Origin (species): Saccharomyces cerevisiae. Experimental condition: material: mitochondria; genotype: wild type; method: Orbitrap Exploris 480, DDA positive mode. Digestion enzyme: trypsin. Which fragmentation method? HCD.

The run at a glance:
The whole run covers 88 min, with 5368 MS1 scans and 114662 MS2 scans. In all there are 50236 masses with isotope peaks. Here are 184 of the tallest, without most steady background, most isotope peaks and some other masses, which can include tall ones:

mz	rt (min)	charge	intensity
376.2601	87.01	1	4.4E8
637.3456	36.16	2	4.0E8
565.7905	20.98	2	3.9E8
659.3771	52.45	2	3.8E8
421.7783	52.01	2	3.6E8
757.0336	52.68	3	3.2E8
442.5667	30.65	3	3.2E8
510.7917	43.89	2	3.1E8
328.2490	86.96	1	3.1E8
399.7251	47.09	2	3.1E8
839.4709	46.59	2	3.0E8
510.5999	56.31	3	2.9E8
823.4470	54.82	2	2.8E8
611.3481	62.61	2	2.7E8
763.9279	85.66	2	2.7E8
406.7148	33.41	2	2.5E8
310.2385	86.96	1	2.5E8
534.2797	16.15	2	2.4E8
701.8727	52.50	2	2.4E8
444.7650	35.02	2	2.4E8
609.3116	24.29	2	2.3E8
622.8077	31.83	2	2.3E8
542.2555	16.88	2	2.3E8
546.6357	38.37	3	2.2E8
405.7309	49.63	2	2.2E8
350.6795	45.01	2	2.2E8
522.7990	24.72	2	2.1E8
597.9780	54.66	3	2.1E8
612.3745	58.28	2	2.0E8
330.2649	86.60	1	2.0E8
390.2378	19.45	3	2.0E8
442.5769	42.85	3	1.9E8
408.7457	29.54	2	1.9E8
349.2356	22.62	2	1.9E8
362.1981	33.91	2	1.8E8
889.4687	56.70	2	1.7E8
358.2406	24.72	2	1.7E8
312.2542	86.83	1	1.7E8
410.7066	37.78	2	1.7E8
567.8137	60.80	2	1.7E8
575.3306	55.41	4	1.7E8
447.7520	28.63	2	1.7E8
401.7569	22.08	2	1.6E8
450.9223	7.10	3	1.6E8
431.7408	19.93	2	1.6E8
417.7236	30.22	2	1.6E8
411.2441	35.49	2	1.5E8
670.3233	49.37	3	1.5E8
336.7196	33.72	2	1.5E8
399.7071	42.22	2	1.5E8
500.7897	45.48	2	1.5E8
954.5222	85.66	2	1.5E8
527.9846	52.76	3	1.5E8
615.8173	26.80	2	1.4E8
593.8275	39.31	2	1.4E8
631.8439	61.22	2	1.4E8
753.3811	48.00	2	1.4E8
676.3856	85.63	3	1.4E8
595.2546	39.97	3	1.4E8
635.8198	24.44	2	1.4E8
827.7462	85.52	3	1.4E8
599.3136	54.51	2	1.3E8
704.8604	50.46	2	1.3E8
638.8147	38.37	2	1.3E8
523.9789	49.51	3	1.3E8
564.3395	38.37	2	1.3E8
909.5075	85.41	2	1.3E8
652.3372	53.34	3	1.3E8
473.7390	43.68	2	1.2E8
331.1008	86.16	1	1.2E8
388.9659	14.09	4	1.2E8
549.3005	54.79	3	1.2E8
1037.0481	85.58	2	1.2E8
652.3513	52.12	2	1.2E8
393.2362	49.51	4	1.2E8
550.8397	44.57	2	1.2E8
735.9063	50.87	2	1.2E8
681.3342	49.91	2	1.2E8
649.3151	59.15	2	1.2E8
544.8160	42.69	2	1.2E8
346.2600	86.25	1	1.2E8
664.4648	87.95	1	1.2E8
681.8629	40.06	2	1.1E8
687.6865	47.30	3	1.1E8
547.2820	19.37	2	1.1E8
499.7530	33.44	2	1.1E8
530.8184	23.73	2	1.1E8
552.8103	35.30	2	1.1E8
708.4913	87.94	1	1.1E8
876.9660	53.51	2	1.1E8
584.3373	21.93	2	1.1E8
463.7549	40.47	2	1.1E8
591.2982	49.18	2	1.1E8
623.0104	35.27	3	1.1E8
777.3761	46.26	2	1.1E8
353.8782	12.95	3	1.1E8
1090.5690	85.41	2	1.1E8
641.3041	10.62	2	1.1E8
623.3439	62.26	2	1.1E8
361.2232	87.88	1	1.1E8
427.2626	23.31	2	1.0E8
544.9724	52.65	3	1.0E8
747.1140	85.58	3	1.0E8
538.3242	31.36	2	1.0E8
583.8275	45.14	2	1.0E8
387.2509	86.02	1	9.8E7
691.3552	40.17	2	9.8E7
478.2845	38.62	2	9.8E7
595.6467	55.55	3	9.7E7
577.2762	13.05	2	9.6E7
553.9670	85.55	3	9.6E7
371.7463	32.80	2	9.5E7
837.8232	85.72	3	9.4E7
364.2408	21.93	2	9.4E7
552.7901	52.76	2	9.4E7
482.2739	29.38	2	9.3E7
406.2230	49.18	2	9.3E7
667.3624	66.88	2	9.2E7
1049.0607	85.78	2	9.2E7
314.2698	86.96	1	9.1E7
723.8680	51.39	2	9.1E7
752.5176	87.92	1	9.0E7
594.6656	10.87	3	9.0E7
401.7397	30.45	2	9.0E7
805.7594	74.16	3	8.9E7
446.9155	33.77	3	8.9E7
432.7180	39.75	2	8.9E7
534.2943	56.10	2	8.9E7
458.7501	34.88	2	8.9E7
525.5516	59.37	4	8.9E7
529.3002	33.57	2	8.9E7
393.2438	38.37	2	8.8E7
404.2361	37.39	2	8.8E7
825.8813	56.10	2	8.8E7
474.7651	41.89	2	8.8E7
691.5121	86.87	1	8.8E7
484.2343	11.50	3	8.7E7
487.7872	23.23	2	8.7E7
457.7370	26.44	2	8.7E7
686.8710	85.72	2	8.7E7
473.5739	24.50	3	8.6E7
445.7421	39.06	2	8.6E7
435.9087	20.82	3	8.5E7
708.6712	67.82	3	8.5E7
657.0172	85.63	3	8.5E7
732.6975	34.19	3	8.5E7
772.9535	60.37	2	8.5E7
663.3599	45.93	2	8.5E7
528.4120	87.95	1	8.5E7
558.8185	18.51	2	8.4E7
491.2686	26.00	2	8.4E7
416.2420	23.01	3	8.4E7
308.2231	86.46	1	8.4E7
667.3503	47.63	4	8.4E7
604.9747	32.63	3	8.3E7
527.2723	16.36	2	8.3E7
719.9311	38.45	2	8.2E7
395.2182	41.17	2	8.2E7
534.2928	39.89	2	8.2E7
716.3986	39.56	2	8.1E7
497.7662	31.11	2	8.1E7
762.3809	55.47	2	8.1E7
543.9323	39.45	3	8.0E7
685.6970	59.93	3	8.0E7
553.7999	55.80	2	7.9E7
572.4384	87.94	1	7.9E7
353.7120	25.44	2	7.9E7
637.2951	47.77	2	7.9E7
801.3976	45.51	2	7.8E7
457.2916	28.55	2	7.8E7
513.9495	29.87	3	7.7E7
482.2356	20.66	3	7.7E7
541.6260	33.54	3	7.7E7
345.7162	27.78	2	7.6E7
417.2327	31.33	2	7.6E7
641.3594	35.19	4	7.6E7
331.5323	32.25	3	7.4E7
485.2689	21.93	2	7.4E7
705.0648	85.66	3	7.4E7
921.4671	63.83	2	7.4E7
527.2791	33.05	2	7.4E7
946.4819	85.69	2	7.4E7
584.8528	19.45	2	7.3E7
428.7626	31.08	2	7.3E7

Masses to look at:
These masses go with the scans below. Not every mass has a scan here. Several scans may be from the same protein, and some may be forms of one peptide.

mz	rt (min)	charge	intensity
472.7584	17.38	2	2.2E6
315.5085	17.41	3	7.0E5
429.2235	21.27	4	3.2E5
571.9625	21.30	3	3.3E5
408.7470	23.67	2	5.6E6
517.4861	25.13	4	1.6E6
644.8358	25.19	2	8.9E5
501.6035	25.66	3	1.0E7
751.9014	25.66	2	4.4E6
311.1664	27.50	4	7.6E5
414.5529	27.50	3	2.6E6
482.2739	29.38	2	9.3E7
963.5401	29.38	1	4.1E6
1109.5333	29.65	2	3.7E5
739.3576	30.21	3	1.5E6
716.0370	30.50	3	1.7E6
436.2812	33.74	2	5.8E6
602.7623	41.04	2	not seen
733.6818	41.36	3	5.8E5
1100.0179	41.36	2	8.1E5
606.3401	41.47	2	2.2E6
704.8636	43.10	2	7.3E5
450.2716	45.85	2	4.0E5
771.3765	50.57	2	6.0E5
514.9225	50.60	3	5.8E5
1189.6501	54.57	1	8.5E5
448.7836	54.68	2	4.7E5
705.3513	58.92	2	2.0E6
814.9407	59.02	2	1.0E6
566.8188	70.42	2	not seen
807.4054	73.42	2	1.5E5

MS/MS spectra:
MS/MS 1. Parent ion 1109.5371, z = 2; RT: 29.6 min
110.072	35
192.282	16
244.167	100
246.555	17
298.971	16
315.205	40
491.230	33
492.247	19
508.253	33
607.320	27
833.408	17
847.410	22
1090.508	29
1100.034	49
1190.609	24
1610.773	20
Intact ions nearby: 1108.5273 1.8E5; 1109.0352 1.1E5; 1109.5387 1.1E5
Rank 1: QELHVEGAYVGDSSNDTVAPK with an M+2 precursor, probability 90%
Ion assignments: y2 at 244.167 | y3 at 315.205 | immonium H at 110.072 | b4-NH3 at 491.230 | b4 at 508.253 | y11 at 1090.508 | b5 at 607.320

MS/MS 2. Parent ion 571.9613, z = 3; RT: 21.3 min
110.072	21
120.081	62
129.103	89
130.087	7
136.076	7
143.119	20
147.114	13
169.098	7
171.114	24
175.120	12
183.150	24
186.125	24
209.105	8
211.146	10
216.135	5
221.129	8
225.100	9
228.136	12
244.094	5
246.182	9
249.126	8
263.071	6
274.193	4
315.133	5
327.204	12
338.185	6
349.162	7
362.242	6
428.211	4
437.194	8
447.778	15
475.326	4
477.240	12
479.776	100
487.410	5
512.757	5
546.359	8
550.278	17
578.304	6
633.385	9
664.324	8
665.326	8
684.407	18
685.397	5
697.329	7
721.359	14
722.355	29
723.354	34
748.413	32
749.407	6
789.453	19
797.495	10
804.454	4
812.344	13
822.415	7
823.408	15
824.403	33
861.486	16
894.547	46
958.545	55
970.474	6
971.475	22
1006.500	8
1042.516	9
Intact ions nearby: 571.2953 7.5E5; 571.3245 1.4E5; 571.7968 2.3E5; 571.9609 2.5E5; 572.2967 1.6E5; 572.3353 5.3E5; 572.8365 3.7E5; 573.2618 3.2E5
Rank 1: AHNNIM(+15.99)DINEAISKK, probability 90%
Ion assignments: y1-H2O at 129.103 | immonium H at 110.072 | y7 at 789.453 | b5 at 550.278 | b7 at 812.344 | y1 at 147.114 | b4 at 437.194 | y5 at 546.359 | b2 at 209.105 | y1-NH3 at 130.087 | b6^2 at 349.162 | y3 at 362.242 | y4 at 475.326

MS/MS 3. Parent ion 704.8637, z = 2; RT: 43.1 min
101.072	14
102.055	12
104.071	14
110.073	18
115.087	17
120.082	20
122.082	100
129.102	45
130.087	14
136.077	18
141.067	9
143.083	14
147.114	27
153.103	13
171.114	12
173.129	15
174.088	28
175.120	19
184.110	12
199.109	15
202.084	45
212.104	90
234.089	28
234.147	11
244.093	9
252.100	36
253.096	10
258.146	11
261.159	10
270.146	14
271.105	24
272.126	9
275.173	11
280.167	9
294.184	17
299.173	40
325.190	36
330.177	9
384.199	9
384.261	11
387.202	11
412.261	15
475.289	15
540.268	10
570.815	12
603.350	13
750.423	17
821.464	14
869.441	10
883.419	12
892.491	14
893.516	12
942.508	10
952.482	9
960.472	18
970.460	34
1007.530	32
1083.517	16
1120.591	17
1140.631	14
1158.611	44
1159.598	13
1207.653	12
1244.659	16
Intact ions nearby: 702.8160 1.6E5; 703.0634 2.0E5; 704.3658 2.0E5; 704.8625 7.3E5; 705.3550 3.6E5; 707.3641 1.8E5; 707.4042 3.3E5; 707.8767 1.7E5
Rank 1: NSSIDAAFQSLQK, probability 99%
Ion assignments: y1-H2O at 129.102 | b2 at 202.084 | y9 at 1007.530 | a2 at 174.088 | y1 at 147.114 | b3-H2O at 271.105 | immonium F at 120.082 | y10 at 1120.591 | y6 at 750.423 | y4 at 475.289 | y7 at 821.464 | immonium Q at 101.072 | y8 at 892.491 | y1-NH3 at 130.087 | y5 at 603.350 | y11 at 1207.653 | y2 at 275.173 | y2-NH3 at 258.146

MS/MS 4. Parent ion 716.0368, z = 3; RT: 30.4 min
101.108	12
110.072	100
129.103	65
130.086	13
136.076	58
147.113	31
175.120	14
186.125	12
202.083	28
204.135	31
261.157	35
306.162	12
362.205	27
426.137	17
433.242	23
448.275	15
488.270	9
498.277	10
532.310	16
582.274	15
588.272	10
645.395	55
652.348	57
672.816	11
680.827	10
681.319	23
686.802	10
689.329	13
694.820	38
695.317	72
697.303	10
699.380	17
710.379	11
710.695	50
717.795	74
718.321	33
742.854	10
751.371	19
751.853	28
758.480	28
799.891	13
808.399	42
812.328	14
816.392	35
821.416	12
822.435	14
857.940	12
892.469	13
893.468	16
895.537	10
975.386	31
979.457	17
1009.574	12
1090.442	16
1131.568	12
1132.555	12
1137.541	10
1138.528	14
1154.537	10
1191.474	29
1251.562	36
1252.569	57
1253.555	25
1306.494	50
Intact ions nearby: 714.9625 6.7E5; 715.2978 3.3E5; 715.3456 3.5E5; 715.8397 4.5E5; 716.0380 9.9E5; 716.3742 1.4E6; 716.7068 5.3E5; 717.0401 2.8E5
Rank 1: RDNTTEVYSANHILVATGGK, probability 99%
Ion assignments: immonium H at 110.072 | y1-H2O at 129.103 | immonium Y at 136.076 | y7 at 645.395 | b12^2 at 694.820 | b11 at 1251.562 | y3 at 261.157 | b7 at 816.392 | y2 at 204.135 | y1 at 147.113 | y8 at 758.480 | y4 at 362.205 | y5 at 433.242 | b8 at 979.457 | y6 at 532.310 | y9^2 at 448.275 | y1-NH3 at 130.086 | immonium K at 101.108 | y10 at 1009.574 | y2-H2O at 186.125 | b13-NH3^2 at 742.854 | y9 at 895.537 | b5 at 588.272

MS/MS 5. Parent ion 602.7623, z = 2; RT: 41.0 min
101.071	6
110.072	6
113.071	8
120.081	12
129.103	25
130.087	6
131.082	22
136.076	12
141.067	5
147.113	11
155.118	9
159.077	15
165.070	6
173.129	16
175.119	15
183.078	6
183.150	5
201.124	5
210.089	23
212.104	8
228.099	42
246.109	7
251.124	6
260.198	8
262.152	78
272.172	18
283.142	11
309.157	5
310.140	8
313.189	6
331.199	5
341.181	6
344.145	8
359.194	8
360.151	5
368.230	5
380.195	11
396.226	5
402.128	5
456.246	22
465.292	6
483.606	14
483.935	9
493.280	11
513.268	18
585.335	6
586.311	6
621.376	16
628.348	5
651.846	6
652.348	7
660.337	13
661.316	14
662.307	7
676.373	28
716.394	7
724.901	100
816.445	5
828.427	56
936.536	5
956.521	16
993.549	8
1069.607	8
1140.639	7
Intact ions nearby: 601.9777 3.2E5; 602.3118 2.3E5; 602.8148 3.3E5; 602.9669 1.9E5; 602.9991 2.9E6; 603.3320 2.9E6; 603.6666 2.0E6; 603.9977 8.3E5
Rank 1: no peptide assigned

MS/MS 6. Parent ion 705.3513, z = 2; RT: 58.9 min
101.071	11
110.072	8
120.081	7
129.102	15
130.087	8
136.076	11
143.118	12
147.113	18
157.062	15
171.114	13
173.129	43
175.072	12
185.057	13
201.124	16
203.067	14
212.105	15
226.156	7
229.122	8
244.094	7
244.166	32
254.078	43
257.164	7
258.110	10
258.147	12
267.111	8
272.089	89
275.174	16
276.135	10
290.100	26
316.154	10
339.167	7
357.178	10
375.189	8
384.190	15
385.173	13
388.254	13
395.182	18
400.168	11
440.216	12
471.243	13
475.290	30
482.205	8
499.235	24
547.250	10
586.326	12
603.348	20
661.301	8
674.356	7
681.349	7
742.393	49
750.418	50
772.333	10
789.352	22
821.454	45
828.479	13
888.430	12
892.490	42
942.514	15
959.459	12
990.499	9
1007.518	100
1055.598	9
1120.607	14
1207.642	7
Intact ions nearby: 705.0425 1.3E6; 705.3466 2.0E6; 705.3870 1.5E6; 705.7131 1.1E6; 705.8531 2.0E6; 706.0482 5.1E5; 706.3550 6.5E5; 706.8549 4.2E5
Relative to scan 3, this peptide measures about 0.98 Da heavier. Recurring here: that scan's y4, y5, y6, y7, y8, y9, y10 and y11.
Rank 1: N(+0.98)SSIDAAFQSLQK, probability 98%
Ion assignments: y9 at 1007.518 | b3-H2O at 272.089 | y6 at 750.418 | y7 at 821.454 | internal-SI-CO at 173.129 | y8 at 892.490 | y4 at 475.290 | b3 at 290.100 | b8-H2O at 789.352 | y5 at 603.348 | y1 at 147.113 | y2 at 275.174 | internal-SI at 201.124 | y1-H2O at 129.102 | b2 at 203.067 | y10 at 1120.607 | b2-H2O at 185.057 | y3 at 388.254 | b4-H2O at 385.173 | y2-NH3 at 258.147 | y5-NH3 at 586.326 | a2 at 175.072 | immonium Q at 101.071 | internal-SID at 316.154 | internal-DAA at 258.110 | internal-FQ at 276.135 | y9-NH3 at 990.499 | y1-NH3 at 130.087 | y11 at 1207.642 | immonium F at 120.081 | y2-H2O at 257.164

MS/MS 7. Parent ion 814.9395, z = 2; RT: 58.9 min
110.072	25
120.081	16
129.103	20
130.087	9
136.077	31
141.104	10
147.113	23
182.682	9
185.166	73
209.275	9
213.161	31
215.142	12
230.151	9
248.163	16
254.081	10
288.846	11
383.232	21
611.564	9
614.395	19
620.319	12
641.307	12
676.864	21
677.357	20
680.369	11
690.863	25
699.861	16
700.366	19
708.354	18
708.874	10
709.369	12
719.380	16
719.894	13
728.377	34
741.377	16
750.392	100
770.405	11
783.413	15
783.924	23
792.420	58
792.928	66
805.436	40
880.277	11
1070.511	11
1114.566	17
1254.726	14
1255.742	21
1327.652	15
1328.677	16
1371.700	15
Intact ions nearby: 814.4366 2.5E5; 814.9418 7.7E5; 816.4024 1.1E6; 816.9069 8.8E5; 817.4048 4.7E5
Rank 1: no peptide assigned

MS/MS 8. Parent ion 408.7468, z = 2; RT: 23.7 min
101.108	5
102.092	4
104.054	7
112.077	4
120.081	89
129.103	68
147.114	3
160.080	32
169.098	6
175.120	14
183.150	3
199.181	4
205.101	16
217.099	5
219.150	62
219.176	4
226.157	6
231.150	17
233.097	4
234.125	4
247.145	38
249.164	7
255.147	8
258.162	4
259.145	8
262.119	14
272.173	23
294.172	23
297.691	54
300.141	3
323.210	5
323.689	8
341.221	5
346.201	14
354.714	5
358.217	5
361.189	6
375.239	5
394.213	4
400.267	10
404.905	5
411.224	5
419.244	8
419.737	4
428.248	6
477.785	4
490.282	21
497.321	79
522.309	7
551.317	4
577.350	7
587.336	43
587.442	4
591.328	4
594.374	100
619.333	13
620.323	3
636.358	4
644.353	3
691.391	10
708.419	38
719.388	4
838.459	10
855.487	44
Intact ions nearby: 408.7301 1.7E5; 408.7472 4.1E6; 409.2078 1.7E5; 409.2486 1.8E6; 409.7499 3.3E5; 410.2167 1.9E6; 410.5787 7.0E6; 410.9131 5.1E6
Rank 1: PKTELTK, probability 40%
Ion assignments: y1-H2O at 129.103 | y4 at 490.282 | b2 at 226.157 | immonium K at 101.108 | y5 at 591.328 | b5-H2O at 551.317 | y1 at 147.114

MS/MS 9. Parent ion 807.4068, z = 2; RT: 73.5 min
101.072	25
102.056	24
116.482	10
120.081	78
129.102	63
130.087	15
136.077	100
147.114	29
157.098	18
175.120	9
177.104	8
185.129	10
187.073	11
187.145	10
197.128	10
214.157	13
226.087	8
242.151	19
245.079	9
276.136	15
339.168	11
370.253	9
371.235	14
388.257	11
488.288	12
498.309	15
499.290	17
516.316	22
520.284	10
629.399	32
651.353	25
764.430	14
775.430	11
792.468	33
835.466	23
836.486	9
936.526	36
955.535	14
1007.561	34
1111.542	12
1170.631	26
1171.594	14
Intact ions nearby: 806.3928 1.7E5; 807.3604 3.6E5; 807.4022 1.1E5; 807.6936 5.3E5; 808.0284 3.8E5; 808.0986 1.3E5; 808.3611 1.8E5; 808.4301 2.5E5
Rank 1: GVEGTYATALYQAAAK, probability 90%
Ion assignments: immonium Y at 136.077 | a2 at 129.102 | y9 at 936.526 | y10 at 1007.561 | y1 at 147.114 | y11 at 1170.631 | immonium Q at 101.072 | y6 at 651.353 | immonium E at 102.056 | y8 at 835.466 | b2 at 157.098 | y1-NH3 at 130.087 | y7 at 764.430 | y5 at 488.288 | internal-EG at 187.073 | internal-AL at 185.129

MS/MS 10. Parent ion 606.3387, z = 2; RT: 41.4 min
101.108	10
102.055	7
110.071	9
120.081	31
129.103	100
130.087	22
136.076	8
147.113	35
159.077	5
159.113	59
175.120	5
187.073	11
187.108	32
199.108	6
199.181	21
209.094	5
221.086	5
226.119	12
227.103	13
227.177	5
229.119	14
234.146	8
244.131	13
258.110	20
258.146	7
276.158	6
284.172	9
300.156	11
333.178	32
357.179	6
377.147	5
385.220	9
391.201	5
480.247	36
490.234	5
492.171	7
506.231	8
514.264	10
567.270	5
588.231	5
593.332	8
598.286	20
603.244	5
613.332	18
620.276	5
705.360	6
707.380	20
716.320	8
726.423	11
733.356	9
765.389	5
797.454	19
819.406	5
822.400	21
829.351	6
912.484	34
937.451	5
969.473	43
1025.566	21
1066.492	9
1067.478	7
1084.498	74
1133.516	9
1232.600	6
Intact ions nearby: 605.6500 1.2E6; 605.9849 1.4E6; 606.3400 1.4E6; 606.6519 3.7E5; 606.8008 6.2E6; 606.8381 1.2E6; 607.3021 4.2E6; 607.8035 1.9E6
Rank 1: SVIDAIVETHK, probability 99%
Ion assignments: y1-H2O at 129.103 | a2 at 159.113 | y1 at 147.113 | y8 at 912.484 | b2 at 187.108 | y1-NH3 at 130.087 | y9 at 1025.566 | y7 at 797.454 | y5 at 613.332 | y6 at 726.423 | internal-IDA at 300.156 | immonium K at 101.108 | y4 at 514.264 | immonium H at 110.071 | y3 at 385.220 | y2 at 284.172 | immonium E at 102.055

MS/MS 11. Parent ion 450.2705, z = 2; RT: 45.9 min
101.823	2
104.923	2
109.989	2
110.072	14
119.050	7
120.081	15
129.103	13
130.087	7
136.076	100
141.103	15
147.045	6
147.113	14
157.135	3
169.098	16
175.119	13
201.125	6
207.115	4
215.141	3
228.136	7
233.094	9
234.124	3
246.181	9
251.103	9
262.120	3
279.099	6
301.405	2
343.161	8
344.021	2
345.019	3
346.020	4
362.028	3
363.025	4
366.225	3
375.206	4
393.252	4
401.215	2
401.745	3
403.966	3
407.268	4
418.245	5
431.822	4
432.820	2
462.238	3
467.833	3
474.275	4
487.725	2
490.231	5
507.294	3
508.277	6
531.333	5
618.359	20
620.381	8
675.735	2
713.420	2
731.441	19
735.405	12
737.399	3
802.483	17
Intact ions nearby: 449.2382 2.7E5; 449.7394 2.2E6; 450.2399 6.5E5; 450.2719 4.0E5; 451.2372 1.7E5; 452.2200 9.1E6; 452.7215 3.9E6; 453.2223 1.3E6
Rank 1: PALSLKDR, probability 99%
Ion assignments: y5 at 618.359 | y6 at 731.441 | y7 at 802.483 | b2 at 169.098 | a2 at 141.103 | y1 at 175.119 | y4 at 531.333 | y3 at 418.245 | y6^2 at 366.225 | y7^2 at 401.745 | y3-NH3 at 401.215

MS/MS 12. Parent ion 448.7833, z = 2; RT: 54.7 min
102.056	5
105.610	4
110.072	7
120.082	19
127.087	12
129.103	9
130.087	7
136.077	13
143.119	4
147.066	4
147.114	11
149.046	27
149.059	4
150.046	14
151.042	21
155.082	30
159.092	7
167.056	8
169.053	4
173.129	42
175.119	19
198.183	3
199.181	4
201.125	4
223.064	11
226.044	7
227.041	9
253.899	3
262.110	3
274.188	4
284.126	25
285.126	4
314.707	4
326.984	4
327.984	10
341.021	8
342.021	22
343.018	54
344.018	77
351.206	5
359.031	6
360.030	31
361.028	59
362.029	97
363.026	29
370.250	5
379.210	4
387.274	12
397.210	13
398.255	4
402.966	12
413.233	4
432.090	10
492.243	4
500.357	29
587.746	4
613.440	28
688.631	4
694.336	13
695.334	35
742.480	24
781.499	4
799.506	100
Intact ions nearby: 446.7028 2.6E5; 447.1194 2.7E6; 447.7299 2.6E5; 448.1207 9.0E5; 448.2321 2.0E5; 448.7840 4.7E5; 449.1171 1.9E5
Rank 1: PGELILVR, probability 99%
Ion assignments: y7 at 799.506 | b2 at 155.082 | y4 at 500.357 | y5 at 613.440 | b3 at 284.126 | y6 at 742.480 | y1 at 175.119 | b4 at 397.210 | y3 at 387.274 | a2 at 127.087 | y3-NH3 at 370.250 | immonium E at 102.056 | y7-H2O at 781.499 | y2 at 274.188

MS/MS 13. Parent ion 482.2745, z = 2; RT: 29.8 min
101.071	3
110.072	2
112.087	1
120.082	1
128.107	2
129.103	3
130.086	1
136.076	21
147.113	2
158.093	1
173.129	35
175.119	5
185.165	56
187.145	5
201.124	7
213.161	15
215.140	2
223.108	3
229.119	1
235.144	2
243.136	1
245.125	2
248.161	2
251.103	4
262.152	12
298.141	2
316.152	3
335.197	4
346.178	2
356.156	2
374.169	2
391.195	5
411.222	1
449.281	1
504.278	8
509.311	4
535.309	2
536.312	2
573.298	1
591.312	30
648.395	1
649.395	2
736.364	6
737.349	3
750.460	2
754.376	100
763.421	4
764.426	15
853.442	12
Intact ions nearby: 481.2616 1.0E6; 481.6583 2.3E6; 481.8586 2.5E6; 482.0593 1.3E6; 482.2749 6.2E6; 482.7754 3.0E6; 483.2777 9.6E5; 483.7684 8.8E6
Rank 1: TVDLSISTK, probability 99%
Ion assignments: a2 at 173.129 | b2 at 201.124 | y7 at 763.421 | y3 at 335.197 | y1-H2O at 129.103 | b3 at 316.152 | b3-H2O at 298.141 | y5 at 535.309 | y1 at 147.113 | y2 at 248.161 | y1-NH3 at 130.086 | y6 at 648.395 | b4-H2O at 411.222

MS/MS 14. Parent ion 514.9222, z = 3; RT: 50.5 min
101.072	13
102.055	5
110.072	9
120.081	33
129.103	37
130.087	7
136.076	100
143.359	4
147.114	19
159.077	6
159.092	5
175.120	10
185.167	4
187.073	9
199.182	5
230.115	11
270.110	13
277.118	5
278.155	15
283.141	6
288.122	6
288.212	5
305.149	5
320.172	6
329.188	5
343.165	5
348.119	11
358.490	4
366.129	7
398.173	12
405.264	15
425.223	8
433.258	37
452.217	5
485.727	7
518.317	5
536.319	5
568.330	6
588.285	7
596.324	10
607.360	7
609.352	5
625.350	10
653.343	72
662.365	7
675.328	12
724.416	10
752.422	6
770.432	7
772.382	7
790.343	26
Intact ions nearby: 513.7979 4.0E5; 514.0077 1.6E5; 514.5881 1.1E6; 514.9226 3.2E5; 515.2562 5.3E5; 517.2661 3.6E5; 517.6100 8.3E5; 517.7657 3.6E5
Rank 1: RYIYGVDSYFMK with an M+1 precursor, probability 99%
Ion assignments: immonium Y at 136.076 | b5 at 653.343 | b3 at 433.258 | y1-H2O at 129.103 | immonium F at 120.081 | y6 at 790.343 | y1 at 147.114 | y2 at 278.155 | a3 at 405.264 | y5 at 675.328 | internal-SYF at 398.173 | internal-DSY-H2O at 348.119 | b4 at 596.324 | a6 at 724.416 | a5 at 625.350 | y3 at 425.223 | y1-NH3 at 130.087 | internal-DSY at 366.129 | y4 at 588.285 | b6 at 752.422 | a4 at 568.330 | b2 at 320.172

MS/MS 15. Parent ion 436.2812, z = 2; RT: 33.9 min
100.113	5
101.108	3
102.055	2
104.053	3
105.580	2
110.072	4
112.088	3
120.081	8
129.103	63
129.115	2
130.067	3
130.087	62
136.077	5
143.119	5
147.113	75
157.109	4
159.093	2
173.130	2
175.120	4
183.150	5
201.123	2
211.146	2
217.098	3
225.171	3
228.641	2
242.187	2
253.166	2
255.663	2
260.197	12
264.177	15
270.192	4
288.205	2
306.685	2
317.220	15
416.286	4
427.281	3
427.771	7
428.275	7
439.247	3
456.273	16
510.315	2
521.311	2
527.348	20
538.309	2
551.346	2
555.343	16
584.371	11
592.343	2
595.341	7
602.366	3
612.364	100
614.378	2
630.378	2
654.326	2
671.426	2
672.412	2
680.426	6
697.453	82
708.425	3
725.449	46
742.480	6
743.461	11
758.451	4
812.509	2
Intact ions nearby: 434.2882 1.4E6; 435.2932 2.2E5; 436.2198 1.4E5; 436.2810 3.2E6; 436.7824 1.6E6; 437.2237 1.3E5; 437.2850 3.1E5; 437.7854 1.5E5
Rank 1: RLWVGLK, probability 99%
Ion assignments: b5 at 612.364 | a6 at 697.453 | y1 at 147.113 | y1-H2O at 129.103 | y1-NH3 at 130.087 | b6 at 725.449 | a4 at 527.348 | b3 at 456.273 | b4 at 555.343 | y3 at 317.220 | y2 at 260.197 | a5 at 584.371 | b5-NH3 at 595.341 | a3 at 428.275 | parent-NH3^2 at 427.771 | y4 at 416.286 | b2 at 270.192 | parent-H2O^2 at 427.281 | immonium R-NH3 at 112.088 | b3-NH3 at 439.247 | y5 at 602.366 | b6-NH3 at 708.425 | immonium K at 101.108 | y2-H2O at 242.187 | a1 at 129.115 | b5^2 at 306.685 | b4-NH3 at 538.309 | b2-NH3 at 253.166 | immonium W at 159.093

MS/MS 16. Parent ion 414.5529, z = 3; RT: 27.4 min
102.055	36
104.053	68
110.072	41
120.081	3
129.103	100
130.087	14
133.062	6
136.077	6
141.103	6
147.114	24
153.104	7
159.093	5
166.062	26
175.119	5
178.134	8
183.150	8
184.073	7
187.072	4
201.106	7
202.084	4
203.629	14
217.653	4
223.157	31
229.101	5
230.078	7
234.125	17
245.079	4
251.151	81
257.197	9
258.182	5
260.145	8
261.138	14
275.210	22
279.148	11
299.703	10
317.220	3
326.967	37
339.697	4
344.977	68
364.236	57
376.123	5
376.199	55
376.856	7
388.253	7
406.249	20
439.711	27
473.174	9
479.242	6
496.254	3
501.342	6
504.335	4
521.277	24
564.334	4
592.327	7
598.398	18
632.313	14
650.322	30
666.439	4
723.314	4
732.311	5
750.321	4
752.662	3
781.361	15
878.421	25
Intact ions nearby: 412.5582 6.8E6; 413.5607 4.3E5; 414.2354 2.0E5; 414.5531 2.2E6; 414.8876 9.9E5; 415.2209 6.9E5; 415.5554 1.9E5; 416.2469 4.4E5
Rank 1: IHLPMEDMKK, probability 99%
Ion assignments: y1-H2O at 129.103 | b2 at 251.151 | immonium M at 104.053 | b3 at 364.236 | immonium H at 110.072 | immonium E at 102.055 | a2 at 223.157 | y5 at 650.322 | y7^2 at 439.711 | y7 at 878.421 | y4 at 521.277 | y1 at 147.114 | y2 at 275.210 | y3 at 406.249 | y6 at 781.361 | y1-NH3 at 130.087 | y3^2 at 203.629 | y5-H2O at 632.313 | internal-PMED at 473.174 | y2-H2O at 257.197 | internal-MK at 260.145 | y9^3 at 376.856 | b5 at 592.327 | internal-PM-CO at 201.106 | internal-HLPM at 479.242 | y2-NH3 at 258.182 | internal-PM at 229.101 | internal-PMEDMK at 732.311 | internal-ED at 245.079 | a5 at 564.334 | y8^2 at 496.254

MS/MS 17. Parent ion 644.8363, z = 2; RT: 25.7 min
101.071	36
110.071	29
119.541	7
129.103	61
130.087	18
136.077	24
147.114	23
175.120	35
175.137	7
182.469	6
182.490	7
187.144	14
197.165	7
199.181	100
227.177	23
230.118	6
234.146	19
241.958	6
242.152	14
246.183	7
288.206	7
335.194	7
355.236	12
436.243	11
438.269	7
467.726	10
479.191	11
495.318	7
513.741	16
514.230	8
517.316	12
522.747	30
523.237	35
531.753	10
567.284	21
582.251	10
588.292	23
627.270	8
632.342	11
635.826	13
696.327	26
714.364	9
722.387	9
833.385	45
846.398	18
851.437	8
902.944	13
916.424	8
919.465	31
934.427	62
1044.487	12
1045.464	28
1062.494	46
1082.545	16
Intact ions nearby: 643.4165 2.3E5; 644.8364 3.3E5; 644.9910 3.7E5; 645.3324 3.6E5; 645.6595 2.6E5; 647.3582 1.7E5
Rank 1: LIQTHEMTTSK, probability 99%
Ion assignments: a2 at 199.181 | y8 at 934.427 | y1-H2O at 129.103 | y9 at 1062.494 | y7 at 833.385 | immonium Q at 101.071 | y9-NH3^2 at 523.237 | y9-H2O^2 at 522.747 | immonium H at 110.071 | y9-NH3 at 1045.464 | y6 at 696.327 | b2 at 227.177 | y1 at 147.114 | y10^2 at 588.292 | y5 at 567.284 | y2 at 234.146 | y1-NH3 at 130.087 | internal-IQ at 242.152 | parent-H2O^2 at 635.826 | y9-H2O at 1044.487 | b3 at 355.236 | y4 at 436.243 | y9^2 at 531.753 | y8^2 at 467.726 | b6 at 722.387 | y8-H2O at 916.424 | b4-H2O at 438.269 | y3 at 335.194

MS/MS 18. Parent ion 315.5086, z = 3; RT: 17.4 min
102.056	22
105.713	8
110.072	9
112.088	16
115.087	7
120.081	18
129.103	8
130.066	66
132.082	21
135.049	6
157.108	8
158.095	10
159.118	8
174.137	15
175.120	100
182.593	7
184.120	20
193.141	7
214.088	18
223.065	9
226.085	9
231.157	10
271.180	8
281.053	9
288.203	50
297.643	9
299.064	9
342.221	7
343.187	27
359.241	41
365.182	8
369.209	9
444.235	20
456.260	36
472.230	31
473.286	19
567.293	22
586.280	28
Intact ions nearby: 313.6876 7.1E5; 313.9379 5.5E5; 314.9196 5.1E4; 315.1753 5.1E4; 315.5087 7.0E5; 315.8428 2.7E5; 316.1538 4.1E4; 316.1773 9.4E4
Rank 1: RWENALR, probability 99%
Ion assignments: y1 at 175.120 | y2 at 288.203 | y3 at 359.241 | y4-NH3 at 456.260 | b3 at 472.230 | b4 at 586.280 | b2 at 343.187 | immonium E at 102.056 | a3 at 444.235 | y4 at 473.286 | immonium R-NH3 at 112.088 | y1-NH3 at 158.095 | y1-H2O at 157.108 | y2-NH3 at 271.180

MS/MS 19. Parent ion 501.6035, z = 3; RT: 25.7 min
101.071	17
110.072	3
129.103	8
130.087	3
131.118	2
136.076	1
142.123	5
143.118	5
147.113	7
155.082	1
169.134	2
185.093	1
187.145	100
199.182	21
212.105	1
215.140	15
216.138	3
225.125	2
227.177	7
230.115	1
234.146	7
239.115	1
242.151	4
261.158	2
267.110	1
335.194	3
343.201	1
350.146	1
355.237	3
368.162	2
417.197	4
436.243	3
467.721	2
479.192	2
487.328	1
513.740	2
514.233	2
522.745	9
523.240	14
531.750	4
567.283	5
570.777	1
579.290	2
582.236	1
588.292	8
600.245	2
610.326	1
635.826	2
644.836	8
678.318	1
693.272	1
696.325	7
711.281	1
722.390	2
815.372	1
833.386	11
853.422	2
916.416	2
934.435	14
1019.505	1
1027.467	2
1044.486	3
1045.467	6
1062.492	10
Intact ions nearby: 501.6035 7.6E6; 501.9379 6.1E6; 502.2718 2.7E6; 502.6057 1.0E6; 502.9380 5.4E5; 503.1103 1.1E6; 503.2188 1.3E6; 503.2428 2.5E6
Relative to scan 17, the neutral mass is about 214.13 Da heavier. The peaks in common include scan 17's y5, y6, y7, y8, y8^2, y9, y9^2 and y10^2.
Rank 1: TILIQTHEMTTSK, probability 99%
Ion assignments: a2 at 187.145 | internal-IL-CO at 199.182 | immonium Q at 101.071 | b2 at 215.140 | y8 at 934.435 | y9-NH3^2 at 523.240 | y7 at 833.386 | y9 at 1062.492 | y9-H2O^2 at 522.745 | y10^2 at 588.292 | y11^2 at 644.836 | y1-H2O at 129.103 | internal-IL at 227.177 | y1 at 147.113 | y6 at 696.325 | y2 at 234.146 | y9-NH3 at 1045.467 | y5 at 567.283 | y9^2 at 531.750 | y7^2 at 417.197 | internal-IQ at 242.151 | y4 at 436.243 | y1-NH3 at 130.087 | y3 at 335.194 | immonium H at 110.072 | y9-H2O at 1044.486 | y2-H2O at 216.138 | internal-LIQ at 355.237 | y8^2 at 467.721 | y10-H2O^2 at 579.290 | y8-H2O at 916.416 | y11-H2O^2 at 635.826 | internal-TH at 239.115 | internal-QT-H2O at 212.105 | internal-QT at 230.115 | y6-H2O at 678.318 | y7-H2O at 815.372 | internal-HE at 267.110 | internal-IQT at 343.201

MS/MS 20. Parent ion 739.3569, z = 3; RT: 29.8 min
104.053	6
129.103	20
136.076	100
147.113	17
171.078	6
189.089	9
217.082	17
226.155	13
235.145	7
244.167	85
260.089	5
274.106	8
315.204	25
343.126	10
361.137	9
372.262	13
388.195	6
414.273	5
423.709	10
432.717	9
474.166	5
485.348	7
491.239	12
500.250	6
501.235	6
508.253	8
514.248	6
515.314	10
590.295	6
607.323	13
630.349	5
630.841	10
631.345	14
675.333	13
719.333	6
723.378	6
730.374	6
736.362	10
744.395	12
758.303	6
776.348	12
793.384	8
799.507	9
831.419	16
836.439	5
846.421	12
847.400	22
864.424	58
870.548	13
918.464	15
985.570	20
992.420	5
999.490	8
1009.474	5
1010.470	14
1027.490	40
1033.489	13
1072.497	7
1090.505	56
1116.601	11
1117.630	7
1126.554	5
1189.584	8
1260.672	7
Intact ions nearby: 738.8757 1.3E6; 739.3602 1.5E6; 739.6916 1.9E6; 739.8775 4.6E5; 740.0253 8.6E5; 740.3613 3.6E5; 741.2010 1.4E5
Rank 1: QELHVEGAYVGDSSNDTVAPK, probability 99%
Ion assignments: immonium Y at 136.076 | y2 at 244.167 | b8 at 864.424 | y11 at 1090.505 | b9 at 1027.490 | y3 at 315.204 | b8-NH3 at 847.400 | y1-H2O at 129.103 | internal-DT at 217.082 | y1 at 147.113 | y8 at 831.419 | y9 at 918.464 | b9-NH3 at 1010.470 | b5 at 607.323 | y2-H2O at 226.155 | y10 at 1033.489 | b8-H2O at 846.421 | y7 at 744.395 | b8-H2O^2 at 423.709 | b6 at 736.362 | b8^2 at 432.717 | internal-DT-CO at 189.089 | b4 at 508.253 | y12 at 1189.584 | b7 at 793.384 | a9 at 999.490 | y11-H2O at 1072.497 | b5-NH3 at 590.295 | b9^2 at 514.248 | b7-H2O^2 at 388.195 | b6-NH3 at 719.333 | y4 at 414.273 | b9-H2O at 1009.474 | internal-GDS at 260.089 | y6 at 630.349 | b10 at 1126.554

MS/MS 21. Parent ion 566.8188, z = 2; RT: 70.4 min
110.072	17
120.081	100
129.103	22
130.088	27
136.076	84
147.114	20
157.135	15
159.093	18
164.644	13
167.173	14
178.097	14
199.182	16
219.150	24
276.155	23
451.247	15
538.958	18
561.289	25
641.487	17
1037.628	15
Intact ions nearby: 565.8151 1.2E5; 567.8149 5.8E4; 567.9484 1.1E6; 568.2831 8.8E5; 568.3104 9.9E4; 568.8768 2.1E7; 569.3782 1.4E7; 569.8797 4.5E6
Rank 1: not identified

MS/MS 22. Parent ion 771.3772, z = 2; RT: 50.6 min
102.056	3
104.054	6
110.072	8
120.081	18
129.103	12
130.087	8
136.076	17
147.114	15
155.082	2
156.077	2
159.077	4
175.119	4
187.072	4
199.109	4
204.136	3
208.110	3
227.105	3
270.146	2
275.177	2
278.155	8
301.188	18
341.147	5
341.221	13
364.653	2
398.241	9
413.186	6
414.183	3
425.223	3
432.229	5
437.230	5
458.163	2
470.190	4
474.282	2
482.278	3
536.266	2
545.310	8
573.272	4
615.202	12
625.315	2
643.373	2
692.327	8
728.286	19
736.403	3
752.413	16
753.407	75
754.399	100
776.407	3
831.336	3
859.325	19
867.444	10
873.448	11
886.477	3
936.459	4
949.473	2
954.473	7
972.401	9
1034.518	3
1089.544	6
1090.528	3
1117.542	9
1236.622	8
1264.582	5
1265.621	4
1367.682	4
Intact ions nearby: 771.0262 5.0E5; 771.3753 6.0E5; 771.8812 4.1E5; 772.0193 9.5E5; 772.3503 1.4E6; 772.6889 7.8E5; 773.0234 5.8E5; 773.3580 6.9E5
Rank 1: RYIYGVDSYFMK, probability 99%
Ion assignments: immonium F at 120.081 | immonium Y at 136.076 | b6 at 752.413 | y1 at 147.114 | y1-H2O at 129.103 | b7 at 867.444 | b9 at 1117.542 | y2 at 278.155 | y1-NH3 at 130.087 | b8 at 954.473 | a9 at 1089.544 | immonium M at 104.054 | b8-H2O at 936.459 | y3 at 425.223

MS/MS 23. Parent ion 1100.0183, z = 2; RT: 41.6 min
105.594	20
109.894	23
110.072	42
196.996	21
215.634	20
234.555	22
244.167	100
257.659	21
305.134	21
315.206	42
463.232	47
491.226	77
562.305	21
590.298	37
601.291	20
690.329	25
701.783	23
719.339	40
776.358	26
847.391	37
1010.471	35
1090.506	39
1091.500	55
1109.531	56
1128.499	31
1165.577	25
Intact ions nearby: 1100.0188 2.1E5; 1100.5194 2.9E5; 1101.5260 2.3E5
Compared with scan 20, this peptide measures about 17.03 Da lighter. The peaks in common include scan 20's y2, y3 and y11. Moved by the same mass: scan 20's b4 to 491.226, b5 to 590.298, b6 to 719.339, b7 to 776.358, b8 to 847.391.
Rank 1: (-17.03)-QELHVEGAYVGDSSNDTVAPK, probability 90%
Ion assignments: y2 at 244.167 | b4 at 491.226 | b10 at 1109.531 | parent-NH3^2 at 1091.500 | a4 at 463.232 | y3 at 315.206 | immonium H at 110.072 | b6 at 719.339 | y11 at 1090.506 | b8 at 847.391 | b5 at 590.298 | b9 at 1010.471 | b7 at 776.358 | a5 at 562.305

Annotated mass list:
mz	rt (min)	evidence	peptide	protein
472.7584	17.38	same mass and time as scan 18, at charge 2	RWENALR	RCF2
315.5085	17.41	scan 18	RWENALR	RCF2
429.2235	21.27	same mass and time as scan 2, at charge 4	AHNNIM(+15.99)DINEAISKK	MRPS8
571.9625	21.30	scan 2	AHNNIM(+15.99)DINEAISKK	MRPS8
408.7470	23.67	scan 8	PKTELTK (only a guess)	-
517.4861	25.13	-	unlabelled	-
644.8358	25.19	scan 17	LIQTHEMTTSK	AIM24
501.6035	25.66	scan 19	TILIQTHEMTTSK	AIM24
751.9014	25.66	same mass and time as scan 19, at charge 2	TILIQTHEMTTSK	AIM24
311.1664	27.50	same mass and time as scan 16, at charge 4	IHLPMEDMKK	MRPS8
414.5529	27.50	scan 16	IHLPMEDMKK	MRPS8
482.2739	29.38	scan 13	TVDLSISTK	ATP5
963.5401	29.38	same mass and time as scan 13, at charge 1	TVDLSISTK	ATP5
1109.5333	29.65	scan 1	QELHVEGAYVGDSSNDTVAPK with an M+2 precursor	AIM24
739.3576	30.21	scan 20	QELHVEGAYVGDSSNDTVAPK	AIM24
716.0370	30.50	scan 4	RDNTTEVYSANHILVATGGK	GLR1
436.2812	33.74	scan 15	RLWVGLK	MRPS8
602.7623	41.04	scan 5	unlabelled	-
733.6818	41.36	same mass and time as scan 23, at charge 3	(-17.03)-QELHVEGAYVGDSSNDTVAPK	AIM24
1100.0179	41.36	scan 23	(-17.03)-QELHVEGAYVGDSSNDTVAPK	AIM24
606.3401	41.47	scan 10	SVIDAIVETHK	ATP5
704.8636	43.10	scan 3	NSSIDAAFQSLQK	ATP5
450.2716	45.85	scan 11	PALSLKDR	ATP5
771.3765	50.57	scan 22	RYIYGVDSYFMK	AIM24
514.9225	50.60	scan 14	RYIYGVDSYFMK with an M+1 precursor	AIM24
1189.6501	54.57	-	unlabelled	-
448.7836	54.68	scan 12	PGELILVR	MRPS8
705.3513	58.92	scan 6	N(+0.98)SSIDAAFQSLQK	ATP5
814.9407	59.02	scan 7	unlabelled	-
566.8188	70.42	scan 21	unlabelled	-
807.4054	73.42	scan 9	GVEGTYATALYQAAAK	ATP5

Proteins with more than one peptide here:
- Scans 1, 14, 17, 19, 20, 22 and 23: 4 peptides of Altered inheritance of mitochondria protein 24, mitochondrial (AIM24, P47127). These scans cover residues 247-267, 299-310 and 316-328 of its 394 residues.
- Scans 2, 12, 15 and 16: 4 peptides of Small ribosomal subunit protein uS8m (MRPS8, Q03799). These scans cover residues 72-78, 99-108 and 123-145 of its 155 residues.
- Scans 3, 6, 9, 10, 11 and 13: 5 peptides of ATP synthase subunit 5, mitochondrial (ATP5, P09457). These scans cover residues 31-59, 77-84, 86-96 and 192-200 of its 212 residues.